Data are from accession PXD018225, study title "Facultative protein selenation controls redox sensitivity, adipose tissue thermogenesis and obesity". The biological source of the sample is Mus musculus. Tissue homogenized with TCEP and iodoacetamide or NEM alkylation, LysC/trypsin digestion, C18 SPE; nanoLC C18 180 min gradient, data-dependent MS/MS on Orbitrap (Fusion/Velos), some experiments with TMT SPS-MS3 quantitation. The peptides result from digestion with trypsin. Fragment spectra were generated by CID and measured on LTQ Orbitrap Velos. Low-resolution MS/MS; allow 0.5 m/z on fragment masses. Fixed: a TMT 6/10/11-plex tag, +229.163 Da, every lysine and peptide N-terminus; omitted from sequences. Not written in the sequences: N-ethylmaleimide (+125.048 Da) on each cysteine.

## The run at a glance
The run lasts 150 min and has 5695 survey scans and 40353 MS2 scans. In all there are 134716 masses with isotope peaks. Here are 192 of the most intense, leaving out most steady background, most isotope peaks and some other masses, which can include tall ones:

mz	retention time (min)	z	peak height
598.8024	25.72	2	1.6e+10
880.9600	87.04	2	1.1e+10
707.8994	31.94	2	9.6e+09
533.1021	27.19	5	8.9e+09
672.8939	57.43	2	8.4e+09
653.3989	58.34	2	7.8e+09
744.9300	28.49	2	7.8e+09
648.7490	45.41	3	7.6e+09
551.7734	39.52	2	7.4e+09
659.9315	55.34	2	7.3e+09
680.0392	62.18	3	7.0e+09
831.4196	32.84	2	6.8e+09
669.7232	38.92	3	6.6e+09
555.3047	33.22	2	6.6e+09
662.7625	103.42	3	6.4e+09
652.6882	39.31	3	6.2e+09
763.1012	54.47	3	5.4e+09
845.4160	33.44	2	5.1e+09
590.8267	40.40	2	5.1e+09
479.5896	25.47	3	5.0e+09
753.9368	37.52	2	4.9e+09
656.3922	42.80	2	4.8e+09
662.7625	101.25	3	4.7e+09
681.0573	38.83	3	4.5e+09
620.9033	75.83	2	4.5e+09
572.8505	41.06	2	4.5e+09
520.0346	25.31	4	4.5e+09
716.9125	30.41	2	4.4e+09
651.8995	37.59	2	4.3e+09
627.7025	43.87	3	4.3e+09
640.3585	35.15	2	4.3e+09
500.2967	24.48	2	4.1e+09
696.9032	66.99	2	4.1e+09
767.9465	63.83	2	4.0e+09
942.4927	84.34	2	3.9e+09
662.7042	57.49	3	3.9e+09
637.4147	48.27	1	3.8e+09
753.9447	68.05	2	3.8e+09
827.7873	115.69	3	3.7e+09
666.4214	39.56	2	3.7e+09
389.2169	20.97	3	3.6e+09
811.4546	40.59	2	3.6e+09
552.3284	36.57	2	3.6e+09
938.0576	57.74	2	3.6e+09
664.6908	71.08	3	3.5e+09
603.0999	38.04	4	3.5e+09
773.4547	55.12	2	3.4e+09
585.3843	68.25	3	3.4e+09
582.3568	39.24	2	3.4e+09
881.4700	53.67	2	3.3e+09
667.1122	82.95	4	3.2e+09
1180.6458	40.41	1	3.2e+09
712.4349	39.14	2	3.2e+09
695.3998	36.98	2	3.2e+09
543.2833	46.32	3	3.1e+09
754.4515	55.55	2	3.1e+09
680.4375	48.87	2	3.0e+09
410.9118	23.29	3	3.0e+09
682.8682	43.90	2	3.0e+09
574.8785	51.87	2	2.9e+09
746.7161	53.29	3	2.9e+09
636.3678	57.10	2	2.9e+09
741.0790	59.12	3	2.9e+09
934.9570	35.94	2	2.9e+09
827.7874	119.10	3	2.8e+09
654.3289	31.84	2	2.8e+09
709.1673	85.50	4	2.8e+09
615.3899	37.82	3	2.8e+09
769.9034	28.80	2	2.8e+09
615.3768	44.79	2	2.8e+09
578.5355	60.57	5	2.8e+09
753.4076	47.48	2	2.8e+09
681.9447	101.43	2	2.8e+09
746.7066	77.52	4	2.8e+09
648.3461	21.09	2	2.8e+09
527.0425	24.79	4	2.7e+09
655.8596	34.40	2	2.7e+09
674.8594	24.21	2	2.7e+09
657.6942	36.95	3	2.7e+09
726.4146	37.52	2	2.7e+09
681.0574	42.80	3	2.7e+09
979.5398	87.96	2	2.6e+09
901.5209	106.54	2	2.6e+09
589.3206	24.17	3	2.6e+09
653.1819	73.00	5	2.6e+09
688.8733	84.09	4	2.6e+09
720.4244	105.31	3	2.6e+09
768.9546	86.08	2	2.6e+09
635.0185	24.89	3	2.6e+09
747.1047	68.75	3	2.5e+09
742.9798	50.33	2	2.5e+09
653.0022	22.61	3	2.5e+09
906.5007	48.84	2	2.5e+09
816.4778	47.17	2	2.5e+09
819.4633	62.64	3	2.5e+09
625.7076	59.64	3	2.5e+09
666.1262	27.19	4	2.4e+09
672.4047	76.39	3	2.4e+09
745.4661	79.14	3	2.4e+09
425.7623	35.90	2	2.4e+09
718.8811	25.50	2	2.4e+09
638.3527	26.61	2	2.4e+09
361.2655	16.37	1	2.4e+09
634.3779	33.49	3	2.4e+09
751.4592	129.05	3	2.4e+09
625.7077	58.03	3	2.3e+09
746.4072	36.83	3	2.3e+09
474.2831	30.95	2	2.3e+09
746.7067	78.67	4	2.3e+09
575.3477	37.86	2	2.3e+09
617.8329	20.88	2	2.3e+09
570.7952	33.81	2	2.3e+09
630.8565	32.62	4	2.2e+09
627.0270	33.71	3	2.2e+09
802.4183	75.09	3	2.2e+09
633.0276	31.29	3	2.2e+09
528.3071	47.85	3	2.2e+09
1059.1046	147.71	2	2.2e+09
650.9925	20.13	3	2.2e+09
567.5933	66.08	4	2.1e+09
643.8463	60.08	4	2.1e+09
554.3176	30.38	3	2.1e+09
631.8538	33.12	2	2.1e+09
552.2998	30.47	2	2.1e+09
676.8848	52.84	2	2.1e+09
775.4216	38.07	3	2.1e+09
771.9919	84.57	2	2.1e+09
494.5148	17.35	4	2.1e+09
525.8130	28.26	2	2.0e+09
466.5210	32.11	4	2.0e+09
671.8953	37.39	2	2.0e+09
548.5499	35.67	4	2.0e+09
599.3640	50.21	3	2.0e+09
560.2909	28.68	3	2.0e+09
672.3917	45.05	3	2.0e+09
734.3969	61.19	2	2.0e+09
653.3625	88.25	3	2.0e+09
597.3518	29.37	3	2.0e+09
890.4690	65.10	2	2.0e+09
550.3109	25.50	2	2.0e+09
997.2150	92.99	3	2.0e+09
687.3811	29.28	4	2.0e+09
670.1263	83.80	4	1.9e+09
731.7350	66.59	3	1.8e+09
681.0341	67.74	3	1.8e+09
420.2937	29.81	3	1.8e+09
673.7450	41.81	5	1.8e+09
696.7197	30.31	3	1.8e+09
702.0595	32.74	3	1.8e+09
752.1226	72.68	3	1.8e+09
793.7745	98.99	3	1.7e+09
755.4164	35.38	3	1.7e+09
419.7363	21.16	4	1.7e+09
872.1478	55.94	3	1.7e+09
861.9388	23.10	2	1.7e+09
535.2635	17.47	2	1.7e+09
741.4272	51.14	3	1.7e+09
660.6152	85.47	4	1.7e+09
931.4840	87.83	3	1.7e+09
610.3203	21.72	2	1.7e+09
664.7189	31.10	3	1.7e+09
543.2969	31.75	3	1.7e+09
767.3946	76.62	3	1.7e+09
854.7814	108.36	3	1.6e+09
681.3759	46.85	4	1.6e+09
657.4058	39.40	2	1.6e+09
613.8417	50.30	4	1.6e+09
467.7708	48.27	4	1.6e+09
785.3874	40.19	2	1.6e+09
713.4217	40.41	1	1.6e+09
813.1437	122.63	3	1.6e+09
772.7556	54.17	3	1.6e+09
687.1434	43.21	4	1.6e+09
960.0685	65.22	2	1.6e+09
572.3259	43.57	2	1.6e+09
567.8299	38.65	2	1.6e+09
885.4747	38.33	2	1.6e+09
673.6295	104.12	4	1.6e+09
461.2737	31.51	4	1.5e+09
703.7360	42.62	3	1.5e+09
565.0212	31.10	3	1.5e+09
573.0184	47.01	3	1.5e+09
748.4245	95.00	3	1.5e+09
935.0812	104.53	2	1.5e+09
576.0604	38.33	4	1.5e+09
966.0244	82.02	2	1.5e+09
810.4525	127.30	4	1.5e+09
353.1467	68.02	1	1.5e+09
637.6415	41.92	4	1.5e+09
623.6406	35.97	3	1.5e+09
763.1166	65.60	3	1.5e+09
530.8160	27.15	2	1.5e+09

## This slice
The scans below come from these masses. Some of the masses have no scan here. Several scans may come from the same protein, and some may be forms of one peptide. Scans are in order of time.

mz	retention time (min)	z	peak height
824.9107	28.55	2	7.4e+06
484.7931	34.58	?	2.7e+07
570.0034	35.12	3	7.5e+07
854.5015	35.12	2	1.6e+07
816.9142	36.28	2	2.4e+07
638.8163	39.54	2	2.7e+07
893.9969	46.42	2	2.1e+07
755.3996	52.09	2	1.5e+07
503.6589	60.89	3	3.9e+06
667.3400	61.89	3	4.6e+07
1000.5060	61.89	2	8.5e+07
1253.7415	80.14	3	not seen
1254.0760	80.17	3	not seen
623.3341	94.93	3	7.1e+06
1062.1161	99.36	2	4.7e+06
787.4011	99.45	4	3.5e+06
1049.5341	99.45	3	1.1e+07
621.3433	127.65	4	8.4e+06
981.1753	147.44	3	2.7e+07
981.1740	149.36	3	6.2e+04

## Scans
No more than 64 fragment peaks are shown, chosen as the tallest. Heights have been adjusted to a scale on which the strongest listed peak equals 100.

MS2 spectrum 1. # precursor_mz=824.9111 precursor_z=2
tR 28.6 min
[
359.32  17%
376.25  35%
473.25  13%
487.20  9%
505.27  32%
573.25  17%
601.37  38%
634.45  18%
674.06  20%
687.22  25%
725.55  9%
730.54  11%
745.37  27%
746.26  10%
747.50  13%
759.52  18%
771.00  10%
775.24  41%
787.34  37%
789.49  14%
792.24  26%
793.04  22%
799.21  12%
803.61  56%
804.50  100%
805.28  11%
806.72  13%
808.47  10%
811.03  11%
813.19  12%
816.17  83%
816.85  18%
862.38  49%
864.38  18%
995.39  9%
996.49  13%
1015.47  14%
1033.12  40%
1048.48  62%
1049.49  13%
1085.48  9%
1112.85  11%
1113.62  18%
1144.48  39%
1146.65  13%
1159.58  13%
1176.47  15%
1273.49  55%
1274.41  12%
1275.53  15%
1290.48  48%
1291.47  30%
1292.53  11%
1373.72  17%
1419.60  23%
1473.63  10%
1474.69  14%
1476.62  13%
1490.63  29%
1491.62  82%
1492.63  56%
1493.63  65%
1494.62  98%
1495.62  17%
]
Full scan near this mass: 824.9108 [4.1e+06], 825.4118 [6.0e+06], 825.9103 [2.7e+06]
Candidate: ENQWCEEK
Assignment confidence: almost certain, 99%
Identified fragments: 359.32: b1+ | 376.25: y1+ | 473.25: b2+ | 505.27: y2+ | 573.25: a3+ | 601.37: b3+ | 634.45: y3+ | 787.34: b4+ | 816.17: precursor-H2O++ | 862.38: y4+ | 1015.47: b5+ | 1048.48: y5+ | 1049.49: y5+ isotope | 1144.48: b6+ | 1176.47: y6+ | 1273.49: b7+ | 1274.41: b7+ isotope | 1290.48: y7+ | 1291.47: y7+ isotope

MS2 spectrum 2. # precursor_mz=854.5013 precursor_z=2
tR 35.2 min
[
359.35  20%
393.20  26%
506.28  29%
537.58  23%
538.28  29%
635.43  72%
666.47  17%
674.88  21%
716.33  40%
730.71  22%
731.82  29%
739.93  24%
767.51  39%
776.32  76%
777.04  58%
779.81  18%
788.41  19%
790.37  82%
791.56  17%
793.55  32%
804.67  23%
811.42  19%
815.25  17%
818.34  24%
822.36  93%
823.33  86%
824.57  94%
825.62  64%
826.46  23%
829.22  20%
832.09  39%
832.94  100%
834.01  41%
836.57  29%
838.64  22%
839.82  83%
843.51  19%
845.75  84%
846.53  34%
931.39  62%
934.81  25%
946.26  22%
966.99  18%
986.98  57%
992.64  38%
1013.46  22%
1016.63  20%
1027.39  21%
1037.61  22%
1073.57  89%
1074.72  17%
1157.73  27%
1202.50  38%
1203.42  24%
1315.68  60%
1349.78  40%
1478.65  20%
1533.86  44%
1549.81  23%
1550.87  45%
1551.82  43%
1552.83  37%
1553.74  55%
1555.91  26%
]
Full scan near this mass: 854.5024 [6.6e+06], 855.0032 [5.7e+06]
Candidate: YLEKPMEIAR
Assignment confidence: almost certain, 99%
Identified fragments: 359.35: y3+ | 393.20: b1+ | 506.28: b2+ | 537.58: y7++ | 635.43: b3+ | 716.33: y6+ | 767.51: b9++ | 845.75: precursor-H2O++ | 992.64: b4+ | 1073.57: y7+ | 1074.72: y7+ isotope | 1202.50: y8+ | 1203.42: y8+ isotope | 1315.68: y9+ | 1349.78: b7+ | 1533.86: b9+

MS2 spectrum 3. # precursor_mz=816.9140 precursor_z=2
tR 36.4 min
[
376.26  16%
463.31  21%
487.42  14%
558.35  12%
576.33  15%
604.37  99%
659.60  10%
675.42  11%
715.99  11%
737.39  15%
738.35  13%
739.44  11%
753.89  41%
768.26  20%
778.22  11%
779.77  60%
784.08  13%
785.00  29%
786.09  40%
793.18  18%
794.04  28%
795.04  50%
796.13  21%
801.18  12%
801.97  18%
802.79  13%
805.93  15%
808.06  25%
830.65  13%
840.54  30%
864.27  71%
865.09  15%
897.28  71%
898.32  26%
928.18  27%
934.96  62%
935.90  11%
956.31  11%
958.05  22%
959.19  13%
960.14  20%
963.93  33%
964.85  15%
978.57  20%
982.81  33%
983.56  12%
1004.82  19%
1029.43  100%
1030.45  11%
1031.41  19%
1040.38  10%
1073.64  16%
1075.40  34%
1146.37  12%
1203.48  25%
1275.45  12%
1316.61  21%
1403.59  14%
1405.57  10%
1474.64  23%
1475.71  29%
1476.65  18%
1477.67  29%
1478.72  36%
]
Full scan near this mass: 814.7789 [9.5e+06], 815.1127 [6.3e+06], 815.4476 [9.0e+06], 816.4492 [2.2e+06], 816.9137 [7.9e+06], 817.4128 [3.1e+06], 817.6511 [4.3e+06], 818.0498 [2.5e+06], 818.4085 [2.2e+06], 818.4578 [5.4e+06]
Candidate: SLGACQDCK
Assignment confidence: almost certain, 99%
Identified fragments: 376.26: y1+ | 558.35: b4+ | 604.37: y2+ | 768.26: b5-H2O+ | 808.06: precursor-H2O++ | 1029.43: b7+ | 1030.45: b7+ isotope | 1075.40: y5+ | 1146.37: y6+ | 1203.48: y7+ | 1316.61: y8+

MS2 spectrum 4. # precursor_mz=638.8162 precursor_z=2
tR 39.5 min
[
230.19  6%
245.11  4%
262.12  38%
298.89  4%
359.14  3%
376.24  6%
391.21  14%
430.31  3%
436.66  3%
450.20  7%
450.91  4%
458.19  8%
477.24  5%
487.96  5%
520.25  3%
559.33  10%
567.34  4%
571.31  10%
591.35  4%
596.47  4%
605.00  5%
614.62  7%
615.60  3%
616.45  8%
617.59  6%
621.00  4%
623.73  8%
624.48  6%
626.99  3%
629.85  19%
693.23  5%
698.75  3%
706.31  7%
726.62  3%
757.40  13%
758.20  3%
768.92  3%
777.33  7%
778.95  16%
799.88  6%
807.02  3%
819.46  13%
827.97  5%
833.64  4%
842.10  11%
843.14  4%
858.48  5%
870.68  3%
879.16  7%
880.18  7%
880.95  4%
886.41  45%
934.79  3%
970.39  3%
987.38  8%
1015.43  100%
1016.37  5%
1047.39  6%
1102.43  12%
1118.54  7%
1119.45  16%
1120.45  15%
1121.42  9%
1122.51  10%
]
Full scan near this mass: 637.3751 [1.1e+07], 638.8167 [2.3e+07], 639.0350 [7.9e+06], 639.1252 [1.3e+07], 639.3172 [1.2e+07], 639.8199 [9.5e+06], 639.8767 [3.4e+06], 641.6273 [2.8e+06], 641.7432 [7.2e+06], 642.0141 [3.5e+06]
Candidate: CLWEESR
Assignment confidence: almost certain, 99%
Identified fragments: 245.11: y2-NH3+ | 262.12: y2+ | 391.21: y3+ | 430.31: a1+ | 458.19: b1+ | 520.25: y4+ | 571.31: b2+ | 629.85: precursor-H2O++ | 706.31: y5+ | 757.40: b3+ | 758.20: b3+ isotope | 819.46: y6+ | 886.41: b4+ | 1015.43: b5+ | 1016.37: b5+ isotope | 1102.43: b6+

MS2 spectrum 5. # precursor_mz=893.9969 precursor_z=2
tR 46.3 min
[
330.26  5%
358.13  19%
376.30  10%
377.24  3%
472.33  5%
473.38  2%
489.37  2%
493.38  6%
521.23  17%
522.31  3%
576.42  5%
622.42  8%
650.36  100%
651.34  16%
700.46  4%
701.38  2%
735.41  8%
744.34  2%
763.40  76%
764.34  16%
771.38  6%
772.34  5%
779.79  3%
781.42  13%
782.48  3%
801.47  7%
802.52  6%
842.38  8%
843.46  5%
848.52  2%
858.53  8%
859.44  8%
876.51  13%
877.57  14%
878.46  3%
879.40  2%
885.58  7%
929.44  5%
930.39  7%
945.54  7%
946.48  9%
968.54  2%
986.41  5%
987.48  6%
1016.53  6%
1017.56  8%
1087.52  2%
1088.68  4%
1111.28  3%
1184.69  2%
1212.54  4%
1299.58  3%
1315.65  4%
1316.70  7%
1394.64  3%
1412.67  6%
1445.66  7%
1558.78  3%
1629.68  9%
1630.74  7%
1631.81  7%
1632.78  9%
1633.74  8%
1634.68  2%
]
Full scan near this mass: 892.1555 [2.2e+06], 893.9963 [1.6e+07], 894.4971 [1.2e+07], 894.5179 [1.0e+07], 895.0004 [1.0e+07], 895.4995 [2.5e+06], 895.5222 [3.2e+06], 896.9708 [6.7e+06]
Candidate: LECAASGPQSLK
Assignment confidence: highly likely, 90%
Identified fragments: 358.13: y1-H2O+ | 376.30: y1+ | 377.24: y1+ isotope | 489.37: y2+ | 576.42: y3+ | 700.46: b3+ | 701.38: b3+ isotope | 771.38: b4+ | 801.47: y5+ | 842.38: b5+ | 843.46: b5+ isotope | 858.53: y6+ | 929.44: b6+ | 945.54: y7+ | 968.54: b7-H2O+ | 986.41: b7+ | 1016.53: y8+ | 1087.52: y9+ | 1315.65: y10+ | 1394.64: b11-NH3+

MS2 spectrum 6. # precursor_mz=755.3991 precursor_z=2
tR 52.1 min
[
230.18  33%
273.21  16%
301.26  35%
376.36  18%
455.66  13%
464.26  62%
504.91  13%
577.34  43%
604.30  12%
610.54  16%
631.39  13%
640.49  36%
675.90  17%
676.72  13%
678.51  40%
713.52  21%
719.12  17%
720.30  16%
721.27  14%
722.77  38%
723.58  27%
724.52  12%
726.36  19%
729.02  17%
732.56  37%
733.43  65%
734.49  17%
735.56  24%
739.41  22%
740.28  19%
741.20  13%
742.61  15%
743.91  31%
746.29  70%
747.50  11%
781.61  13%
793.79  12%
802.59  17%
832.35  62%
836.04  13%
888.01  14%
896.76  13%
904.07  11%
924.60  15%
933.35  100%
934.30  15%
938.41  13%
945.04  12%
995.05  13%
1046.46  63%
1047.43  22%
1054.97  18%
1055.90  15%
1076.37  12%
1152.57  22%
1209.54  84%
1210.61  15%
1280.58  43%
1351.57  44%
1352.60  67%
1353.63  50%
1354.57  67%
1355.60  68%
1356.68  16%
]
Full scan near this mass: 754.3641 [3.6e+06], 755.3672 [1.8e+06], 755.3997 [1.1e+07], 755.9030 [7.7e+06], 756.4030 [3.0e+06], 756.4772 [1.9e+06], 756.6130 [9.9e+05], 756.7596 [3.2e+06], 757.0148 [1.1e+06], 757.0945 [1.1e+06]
Candidate: AYLTCCK
Assignment confidence: almost certain, 99%
Identified fragments: 273.21: a1+ | 301.26: b1+ | 376.36: y1+ | 464.26: b2+ | 577.34: b3+ | 604.30: y2+ | 678.51: b4+ | 746.29: precursor-H2O++ | 832.35: y3+ | 933.35: y4+ | 934.30: y4+ isotope | 1046.46: y5+ | 1047.43: y5+ isotope | 1209.54: y6+ | 1210.61: y6+ isotope

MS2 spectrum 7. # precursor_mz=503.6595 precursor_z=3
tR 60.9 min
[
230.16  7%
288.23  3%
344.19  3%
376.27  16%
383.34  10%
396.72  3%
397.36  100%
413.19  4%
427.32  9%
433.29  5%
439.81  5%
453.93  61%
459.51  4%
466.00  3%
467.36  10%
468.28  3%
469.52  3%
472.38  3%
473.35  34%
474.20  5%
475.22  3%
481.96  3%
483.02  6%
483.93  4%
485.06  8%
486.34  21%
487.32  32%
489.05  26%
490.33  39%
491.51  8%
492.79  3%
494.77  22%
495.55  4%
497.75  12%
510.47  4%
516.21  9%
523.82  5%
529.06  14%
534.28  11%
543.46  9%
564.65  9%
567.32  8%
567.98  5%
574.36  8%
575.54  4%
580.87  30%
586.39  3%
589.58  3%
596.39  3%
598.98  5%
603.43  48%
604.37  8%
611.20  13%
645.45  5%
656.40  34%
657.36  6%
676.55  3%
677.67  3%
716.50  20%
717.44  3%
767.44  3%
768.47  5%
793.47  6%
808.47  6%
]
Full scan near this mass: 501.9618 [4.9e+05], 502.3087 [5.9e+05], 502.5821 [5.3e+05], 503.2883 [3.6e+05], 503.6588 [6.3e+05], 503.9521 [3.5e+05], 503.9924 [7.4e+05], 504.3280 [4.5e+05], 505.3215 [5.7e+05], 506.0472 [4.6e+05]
Candidate: EALLHLLNK
Assignment confidence: almost certain, 99%
Identified fragments: 376.27: y1+ | 397.36: b5++ | 427.32: y5++ | 453.93: b6++ | 490.33: y2+ | 491.51: y2+ isotope | 497.75: precursor-H2O+++ | 510.47: b7++ | 543.46: b3+ | 586.39: y3-NH3+ | 603.43: y3+ | 604.37: y3+ isotope | 656.40: b4+ | 657.36: b4+ isotope | 716.50: y4+ | 717.44: y4+ isotope | 793.47: b5+

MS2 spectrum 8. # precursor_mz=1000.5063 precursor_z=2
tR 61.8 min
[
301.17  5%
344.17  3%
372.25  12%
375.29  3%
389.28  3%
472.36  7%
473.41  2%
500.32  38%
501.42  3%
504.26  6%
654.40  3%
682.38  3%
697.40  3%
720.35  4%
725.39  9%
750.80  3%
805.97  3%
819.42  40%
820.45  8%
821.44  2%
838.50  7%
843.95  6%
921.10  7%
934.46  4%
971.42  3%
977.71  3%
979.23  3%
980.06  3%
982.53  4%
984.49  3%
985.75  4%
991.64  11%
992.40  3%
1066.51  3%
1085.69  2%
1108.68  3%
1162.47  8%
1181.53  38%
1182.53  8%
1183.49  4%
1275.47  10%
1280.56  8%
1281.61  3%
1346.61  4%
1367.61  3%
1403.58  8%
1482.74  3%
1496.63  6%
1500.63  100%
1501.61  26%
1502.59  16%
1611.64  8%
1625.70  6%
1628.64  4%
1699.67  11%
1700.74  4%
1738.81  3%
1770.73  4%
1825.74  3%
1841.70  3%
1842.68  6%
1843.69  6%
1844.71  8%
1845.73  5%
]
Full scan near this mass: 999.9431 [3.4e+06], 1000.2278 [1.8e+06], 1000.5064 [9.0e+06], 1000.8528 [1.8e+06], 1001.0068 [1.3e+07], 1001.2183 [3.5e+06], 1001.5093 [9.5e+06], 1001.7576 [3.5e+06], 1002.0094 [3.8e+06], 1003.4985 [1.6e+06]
Candidate: AAQPGALCDVSEELSR
Assignment confidence: almost certain, 99%
Identified fragments: 301.17: b1+ | 344.17: a2+ | 372.25: b2+ | 375.29: y3+ | 472.36: a3+ | 500.32: b3+ | 501.42: b3+ isotope | 504.26: y4+ | 654.40: b5+ | 697.40: a6+ | 720.35: y6+ | 725.39: b6+ | 750.80: y13++ | 819.42: y7+ | 838.50: b7+ | 934.46: y8+ | 991.64: precursor-H2O++ | 1066.51: b8+ | 1162.47: y9+ | 1181.53: b9+ | 1182.53: b9+ isotope | 1275.47: y10+ | 1280.56: b10+ | 1281.61: b10+ isotope | 1346.61: y11+ | 1367.61: b11+ | 1403.58: y12+ | 1482.74: y13-H2O+ | 1496.63: b12+ | 1500.63: y13+ | 1501.61: y13+ isotope | 1611.64: y14-NH3+ | 1625.70: b13+ | 1628.64: y14+ | 1699.67: y15+ | 1700.74: y15+ isotope | 1738.81: b14+ | 1825.74: b15+

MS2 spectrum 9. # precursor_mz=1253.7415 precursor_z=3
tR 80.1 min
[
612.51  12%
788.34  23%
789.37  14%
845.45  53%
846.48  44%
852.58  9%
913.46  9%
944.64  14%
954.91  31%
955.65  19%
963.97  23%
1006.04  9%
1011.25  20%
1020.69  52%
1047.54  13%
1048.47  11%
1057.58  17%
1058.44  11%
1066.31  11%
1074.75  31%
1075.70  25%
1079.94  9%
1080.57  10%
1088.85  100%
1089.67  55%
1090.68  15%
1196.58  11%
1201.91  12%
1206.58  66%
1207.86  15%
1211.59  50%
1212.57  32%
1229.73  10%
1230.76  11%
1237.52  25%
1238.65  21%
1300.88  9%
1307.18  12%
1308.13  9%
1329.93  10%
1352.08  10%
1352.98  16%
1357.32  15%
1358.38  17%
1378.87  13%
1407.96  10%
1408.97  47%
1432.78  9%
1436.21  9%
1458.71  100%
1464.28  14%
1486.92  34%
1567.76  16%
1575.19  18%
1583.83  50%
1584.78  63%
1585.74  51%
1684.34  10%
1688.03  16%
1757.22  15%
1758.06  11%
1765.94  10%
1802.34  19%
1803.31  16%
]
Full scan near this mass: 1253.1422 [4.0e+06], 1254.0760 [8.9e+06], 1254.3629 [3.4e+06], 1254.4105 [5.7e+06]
Candidate: RPEKPVLQGLTFTLHPGTVTALVGPNGSGK
Assignment confidence: highly likely, 90%
Identified fragments: 788.34: y6+ | 789.37: y6+ isotope | 845.45: y7+ | 944.64: y8+ | 1057.58: y9+ | 1058.44: y9+ isotope | 1088.85: b15++ | 1229.73: y11+ | 1307.18: b20-H2O++ | 1352.08: b21++ | 1378.87: a8+ | 1486.92: y14+ | 1583.83: y15+

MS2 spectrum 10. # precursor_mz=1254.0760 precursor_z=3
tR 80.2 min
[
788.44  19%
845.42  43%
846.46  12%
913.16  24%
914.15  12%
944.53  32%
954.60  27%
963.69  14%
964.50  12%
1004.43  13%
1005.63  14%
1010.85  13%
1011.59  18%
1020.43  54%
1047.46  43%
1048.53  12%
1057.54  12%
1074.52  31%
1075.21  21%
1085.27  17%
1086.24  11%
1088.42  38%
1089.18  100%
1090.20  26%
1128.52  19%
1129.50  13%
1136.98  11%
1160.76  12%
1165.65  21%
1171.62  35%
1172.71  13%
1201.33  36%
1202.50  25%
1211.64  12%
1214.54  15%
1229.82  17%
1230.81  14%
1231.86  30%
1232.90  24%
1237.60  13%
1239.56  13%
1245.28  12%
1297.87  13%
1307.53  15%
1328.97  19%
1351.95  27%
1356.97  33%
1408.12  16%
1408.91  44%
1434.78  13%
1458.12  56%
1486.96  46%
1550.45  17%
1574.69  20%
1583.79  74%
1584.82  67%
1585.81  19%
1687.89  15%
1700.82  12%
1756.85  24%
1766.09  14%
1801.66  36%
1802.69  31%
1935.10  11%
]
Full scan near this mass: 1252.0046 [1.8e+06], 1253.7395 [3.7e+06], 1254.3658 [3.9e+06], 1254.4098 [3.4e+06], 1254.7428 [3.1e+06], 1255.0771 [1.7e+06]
Candidate: RPEKPVLQGLTFTLHPGTVTALVGPNGSGK with an M+1 precursor
Assignment confidence: almost certain, 99%
Identified fragments: 788.44: y6+ | 845.42: y7+ | 846.46: y7+ isotope | 913.16: b12++ | 944.53: y8+ | 963.69: b13++ | 1020.43: b14++ | 1057.54: y9+ | 1088.42: b15++ | 1128.52: y10+ | 1129.50: y10+ isotope | 1165.65: b6+ or b17++ | 1211.64: y11-H2O+ | 1229.82: y11+ | 1230.81: y11+ isotope | 1297.87: y24++ | 1328.97: y12+ | 1351.95: b21++ | 1458.12: b23++ | 1486.96: y14+ | 1574.69: y27++ | 1583.79: y15+ | 1584.82: y15+ isotope | 1687.89: y29++ | 1935.10: y18+

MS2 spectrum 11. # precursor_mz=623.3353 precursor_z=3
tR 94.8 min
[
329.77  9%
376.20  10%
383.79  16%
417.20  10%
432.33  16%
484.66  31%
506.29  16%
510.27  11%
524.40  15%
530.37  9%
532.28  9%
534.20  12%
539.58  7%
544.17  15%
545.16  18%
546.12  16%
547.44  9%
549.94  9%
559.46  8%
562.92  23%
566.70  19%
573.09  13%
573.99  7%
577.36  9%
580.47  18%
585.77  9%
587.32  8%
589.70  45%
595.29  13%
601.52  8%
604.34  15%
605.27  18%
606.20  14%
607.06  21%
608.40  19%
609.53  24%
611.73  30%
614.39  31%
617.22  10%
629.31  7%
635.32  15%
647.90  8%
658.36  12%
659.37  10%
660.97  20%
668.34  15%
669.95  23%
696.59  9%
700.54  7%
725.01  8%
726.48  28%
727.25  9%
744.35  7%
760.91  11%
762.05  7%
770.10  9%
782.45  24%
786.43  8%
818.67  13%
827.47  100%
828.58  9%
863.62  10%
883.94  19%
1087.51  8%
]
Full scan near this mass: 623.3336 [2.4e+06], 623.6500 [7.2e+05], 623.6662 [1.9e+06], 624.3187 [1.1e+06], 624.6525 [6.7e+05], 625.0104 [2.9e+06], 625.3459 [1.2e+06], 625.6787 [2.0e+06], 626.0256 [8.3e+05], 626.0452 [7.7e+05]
Candidate: not identified

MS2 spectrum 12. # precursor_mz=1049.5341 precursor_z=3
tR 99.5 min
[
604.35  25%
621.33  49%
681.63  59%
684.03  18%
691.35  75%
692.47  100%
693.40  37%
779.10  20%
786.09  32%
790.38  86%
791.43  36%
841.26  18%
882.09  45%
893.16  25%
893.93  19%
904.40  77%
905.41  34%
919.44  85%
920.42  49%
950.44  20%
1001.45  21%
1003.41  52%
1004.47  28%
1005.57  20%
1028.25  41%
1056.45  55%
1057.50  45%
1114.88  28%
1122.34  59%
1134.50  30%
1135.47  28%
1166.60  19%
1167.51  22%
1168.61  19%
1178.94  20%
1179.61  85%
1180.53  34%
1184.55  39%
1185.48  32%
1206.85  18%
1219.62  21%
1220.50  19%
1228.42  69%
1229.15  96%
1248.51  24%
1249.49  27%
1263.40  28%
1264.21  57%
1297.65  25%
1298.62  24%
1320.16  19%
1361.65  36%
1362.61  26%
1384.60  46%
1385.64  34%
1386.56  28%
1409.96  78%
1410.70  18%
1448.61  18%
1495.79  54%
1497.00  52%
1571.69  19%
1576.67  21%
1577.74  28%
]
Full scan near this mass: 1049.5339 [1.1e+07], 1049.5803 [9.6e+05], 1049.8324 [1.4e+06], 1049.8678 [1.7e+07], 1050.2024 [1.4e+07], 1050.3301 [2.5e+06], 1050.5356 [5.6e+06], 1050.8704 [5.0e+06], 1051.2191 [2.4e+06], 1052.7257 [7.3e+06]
Candidate: VYEAPDVMNLSQWSLQHEVSCK
Assignment confidence: almost certain, 99%
Identified fragments: 604.35: y2+ | 621.33: b3+ | 691.35: y3+ | 692.47: b4+ | 693.40: b4+ isotope | 790.38: y4+ | 791.43: y4+ isotope | 882.09: b13++ | 904.40: b6+ | 905.41: b6+ isotope | 919.44: y5+ | 920.42: y5+ isotope | 950.44: y13++ | 1003.41: b7+ | 1004.47: b7+ isotope | 1056.45: y6+ | 1057.50: y6+ isotope | 1114.88: b17++ | 1122.34: y16++ | 1134.50: b8+ | 1135.47: b8+ isotope | 1166.60: y7-H2O+ | 1167.51: y7-NH3+ | 1168.61: y7-NH3+ isotope | 1178.94: b18++ | 1184.55: y7+ | 1185.48: y7+ isotope | 1228.42: b19++ or y18++ | 1248.51: b9+ | 1297.65: y8+ | 1298.62: y8+ isotope | 1361.65: b10+ | 1362.61: b10+ isotope | 1384.60: y9+ | 1385.64: y9+ isotope | 1409.96: y21++ | 1448.61: b11+ | 1576.67: b12+

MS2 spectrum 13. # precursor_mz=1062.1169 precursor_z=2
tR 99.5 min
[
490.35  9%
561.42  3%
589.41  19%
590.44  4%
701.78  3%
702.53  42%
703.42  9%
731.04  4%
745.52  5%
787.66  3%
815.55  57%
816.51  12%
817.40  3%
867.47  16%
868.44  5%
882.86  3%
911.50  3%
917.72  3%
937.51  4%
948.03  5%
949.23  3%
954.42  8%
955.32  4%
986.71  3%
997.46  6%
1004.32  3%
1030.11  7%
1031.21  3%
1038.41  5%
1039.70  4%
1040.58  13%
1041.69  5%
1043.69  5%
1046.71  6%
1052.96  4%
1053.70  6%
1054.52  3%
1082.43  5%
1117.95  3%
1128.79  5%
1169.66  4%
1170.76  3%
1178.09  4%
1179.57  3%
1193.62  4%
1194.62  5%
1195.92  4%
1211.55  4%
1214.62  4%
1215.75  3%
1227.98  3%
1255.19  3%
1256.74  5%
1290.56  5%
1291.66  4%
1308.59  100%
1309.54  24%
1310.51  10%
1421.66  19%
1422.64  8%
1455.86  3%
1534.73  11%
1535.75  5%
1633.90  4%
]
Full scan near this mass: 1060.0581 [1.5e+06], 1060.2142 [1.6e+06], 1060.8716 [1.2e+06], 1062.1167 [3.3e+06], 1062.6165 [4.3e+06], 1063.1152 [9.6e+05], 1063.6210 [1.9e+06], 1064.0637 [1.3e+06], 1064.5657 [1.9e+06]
Candidate: LFVLLPEQSPGSYSK
Assignment confidence: almost certain, 99%
Identified fragments: 490.35: b2+ | 561.42: a3+ | 589.41: b3+ | 590.44: b3+ isotope | 702.53: b4+ | 703.42: b4+ isotope | 787.66: a5+ | 815.55: b5+ | 816.51: b5+ isotope | 867.47: y6+ | 868.44: y6+ isotope | 937.51: y7-NH3+ | 954.42: y7+ | 955.32: y7+ isotope | 1041.69: b7+ | 1169.66: b8+ | 1170.76: b8+ isotope | 1193.62: y9-H2O+ | 1194.62: y9-NH3+ | 1211.55: y9+ | 1256.74: b9+ | 1290.56: y10-H2O+ | 1308.59: y10+ | 1309.54: y10+ isotope | 1421.66: y11+ | 1422.64: y11+ isotope | 1534.73: y12+ | 1535.75: y12+ isotope | 1633.90: y13+

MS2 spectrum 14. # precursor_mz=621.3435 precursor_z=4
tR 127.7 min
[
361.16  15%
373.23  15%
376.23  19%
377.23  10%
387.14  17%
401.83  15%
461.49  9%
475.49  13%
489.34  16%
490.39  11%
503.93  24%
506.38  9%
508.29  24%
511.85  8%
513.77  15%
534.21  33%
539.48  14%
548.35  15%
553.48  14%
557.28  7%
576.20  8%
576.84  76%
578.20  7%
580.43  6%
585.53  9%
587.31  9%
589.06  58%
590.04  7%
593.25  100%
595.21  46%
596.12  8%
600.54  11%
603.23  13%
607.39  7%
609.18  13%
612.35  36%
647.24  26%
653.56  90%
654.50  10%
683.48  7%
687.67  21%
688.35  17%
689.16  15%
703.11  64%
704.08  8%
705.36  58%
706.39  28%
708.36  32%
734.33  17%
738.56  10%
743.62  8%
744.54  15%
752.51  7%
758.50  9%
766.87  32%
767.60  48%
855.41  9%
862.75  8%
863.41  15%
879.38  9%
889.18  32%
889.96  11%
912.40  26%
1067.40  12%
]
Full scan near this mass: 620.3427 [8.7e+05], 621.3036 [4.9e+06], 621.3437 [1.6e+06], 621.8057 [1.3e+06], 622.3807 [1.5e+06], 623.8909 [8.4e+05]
Candidate: no peptide assigned

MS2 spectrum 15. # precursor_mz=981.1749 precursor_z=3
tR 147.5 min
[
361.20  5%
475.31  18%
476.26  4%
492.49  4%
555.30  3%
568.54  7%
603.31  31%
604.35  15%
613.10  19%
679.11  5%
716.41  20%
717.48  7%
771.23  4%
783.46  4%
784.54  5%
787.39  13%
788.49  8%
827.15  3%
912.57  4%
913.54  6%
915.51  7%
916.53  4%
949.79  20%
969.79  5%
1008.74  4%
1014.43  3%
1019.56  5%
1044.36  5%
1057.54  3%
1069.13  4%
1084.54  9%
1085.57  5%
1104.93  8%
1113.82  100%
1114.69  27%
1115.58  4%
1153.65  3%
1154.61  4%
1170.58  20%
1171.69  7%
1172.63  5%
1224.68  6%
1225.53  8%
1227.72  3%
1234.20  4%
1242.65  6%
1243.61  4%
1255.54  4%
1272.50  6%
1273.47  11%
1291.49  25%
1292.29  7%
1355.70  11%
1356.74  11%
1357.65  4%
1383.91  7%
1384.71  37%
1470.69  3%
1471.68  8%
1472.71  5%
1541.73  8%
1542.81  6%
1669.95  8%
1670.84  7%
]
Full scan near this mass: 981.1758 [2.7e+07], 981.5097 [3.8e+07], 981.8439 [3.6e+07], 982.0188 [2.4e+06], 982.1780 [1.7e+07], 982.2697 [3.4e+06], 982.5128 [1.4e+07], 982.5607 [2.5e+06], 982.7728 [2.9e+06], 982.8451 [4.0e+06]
Candidate: VLILDEATSALDAQCEQALQNWR
Assignment confidence: almost certain, 99%
Identified fragments: 361.20: y2+ | 475.31: y3+ | 476.26: y3+ isotope | 555.30: b3+ | 603.31: y4+ | 604.35: y4+ isotope | 716.41: y5+ | 717.48: y5+ isotope | 783.46: b5+ | 787.39: y6+ | 788.49: y6+ isotope | 912.57: b6+ | 915.51: y7+ | 916.53: y7+ isotope | 949.79: b15++ | 1069.13: b17-H2O++ | 1084.54: b8+ | 1085.57: b8+ isotope | 1104.93: b18-H2O++ or b18-NH3++ | 1113.82: b18++ | 1153.65: b9-H2O+ | 1170.58: b19++ | 1171.69: b9+ | 1172.63: b9+ isotope | 1224.68: b10-H2O+ | 1234.20: b20++ | 1242.65: b10+ | 1243.61: b10+ isotope | 1255.54: y9-NH3+ | 1272.50: y9+ | 1291.49: b21++ | 1355.70: b11+ | 1356.74: b11+ isotope | 1470.69: b12+ | 1471.68: y11+ | 1472.71: y11+ isotope | 1541.73: b13+ | 1542.81: b13+ isotope | 1669.95: b14+ | 1670.84: b14+ isotope

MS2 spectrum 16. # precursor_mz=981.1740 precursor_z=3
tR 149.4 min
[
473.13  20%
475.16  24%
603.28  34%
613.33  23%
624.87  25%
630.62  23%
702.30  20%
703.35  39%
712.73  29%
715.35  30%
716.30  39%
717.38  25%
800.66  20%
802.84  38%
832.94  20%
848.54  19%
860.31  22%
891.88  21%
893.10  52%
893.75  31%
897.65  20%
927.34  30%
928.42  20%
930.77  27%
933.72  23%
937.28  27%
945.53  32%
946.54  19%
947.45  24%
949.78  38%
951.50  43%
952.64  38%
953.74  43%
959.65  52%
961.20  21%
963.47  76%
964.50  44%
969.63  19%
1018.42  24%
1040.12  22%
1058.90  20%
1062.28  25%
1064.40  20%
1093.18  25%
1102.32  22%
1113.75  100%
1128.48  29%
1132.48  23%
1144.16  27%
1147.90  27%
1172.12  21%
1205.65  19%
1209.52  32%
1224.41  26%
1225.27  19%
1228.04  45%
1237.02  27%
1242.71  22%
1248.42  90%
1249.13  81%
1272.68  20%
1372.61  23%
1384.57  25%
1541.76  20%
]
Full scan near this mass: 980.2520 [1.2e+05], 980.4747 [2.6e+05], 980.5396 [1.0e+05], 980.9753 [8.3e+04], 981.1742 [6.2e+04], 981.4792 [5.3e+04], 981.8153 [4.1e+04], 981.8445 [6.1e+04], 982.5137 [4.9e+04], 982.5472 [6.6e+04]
Same precursor as scan 15, but 2 min later. Recurring here: that scan's b10+, b13+, b15++, b18++, y3+, y4+, y5+ and y9+.
Candidate: VLILDEATSALDAQCEQALQNWR
Assignment confidence: highly likely, 90%
Identified fragments: 475.16: y3+ | 603.28: y4+ | 716.30: y5+ | 949.78: b15++ | 1113.75: b18++ | 1242.71: b10+ | 1272.68: y9+ | 1384.57: b22++ | 1541.76: b13+

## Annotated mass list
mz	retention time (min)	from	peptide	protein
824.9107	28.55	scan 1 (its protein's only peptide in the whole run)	ENQWCEEK	Skp1 (rests on one peptide)
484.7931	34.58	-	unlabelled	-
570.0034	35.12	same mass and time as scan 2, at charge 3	YLEKPMEIAR	Stat3
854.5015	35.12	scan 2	YLEKPMEIAR	Stat3
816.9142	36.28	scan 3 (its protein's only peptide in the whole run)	SLGACQDCK	Usp33 (rests on one peptide)
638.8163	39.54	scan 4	CLWEESR	Stat3
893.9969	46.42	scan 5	LECAASGPQSLK	Fndc3b
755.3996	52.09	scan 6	AYLTCCK	Zfyve26
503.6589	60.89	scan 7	EALLHLLNK	Zfyve26
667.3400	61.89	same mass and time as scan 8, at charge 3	AAQPGALCDVSEELSR	Txlna
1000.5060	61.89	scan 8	AAQPGALCDVSEELSR	Txlna
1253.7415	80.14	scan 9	RPEKPVLQGLTFTLHPGTVTALVGPNGSGK	Tap2
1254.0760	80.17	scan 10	RPEKPVLQGLTFTLHPGTVTALVGPNGSGK with an M+1 precursor	Tap2
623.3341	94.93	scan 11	unlabelled	-
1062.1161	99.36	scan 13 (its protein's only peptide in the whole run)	LFVLLPEQSPGSYSK	Usp47 (rests on one peptide)
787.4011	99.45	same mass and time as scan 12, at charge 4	VYEAPDVMNLSQWSLQHEVSCK	Seh1l
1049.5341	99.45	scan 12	VYEAPDVMNLSQWSLQHEVSCK	Seh1l
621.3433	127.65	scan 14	unlabelled	-
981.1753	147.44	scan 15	VLILDEATSALDAQCEQALQNWR	Tap2
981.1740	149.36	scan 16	VLILDEATSALDAQCEQALQNWR	Tap2

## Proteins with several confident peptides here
- Scans 2 and 4: 2 peptides of Signal transducer and activator of transcription 3 (Stat3, P42227). These scans cover residues 94-103 and 108-114 of its 770 residues.
- Scans 6 and 7: 2 peptides of Zinc finger FYVE domain-containing protein 26 (Zfyve26, Q5DU37). These scans cover residues 2178-2186 and 2465-2471 of its 2529 residues.
- Scans 9, 10, 15 and 16: 2 peptides of Antigen peptide transporter 2 (Tap2, P36371). These scans cover residues 479-508 and 626-648 of its 702 residues.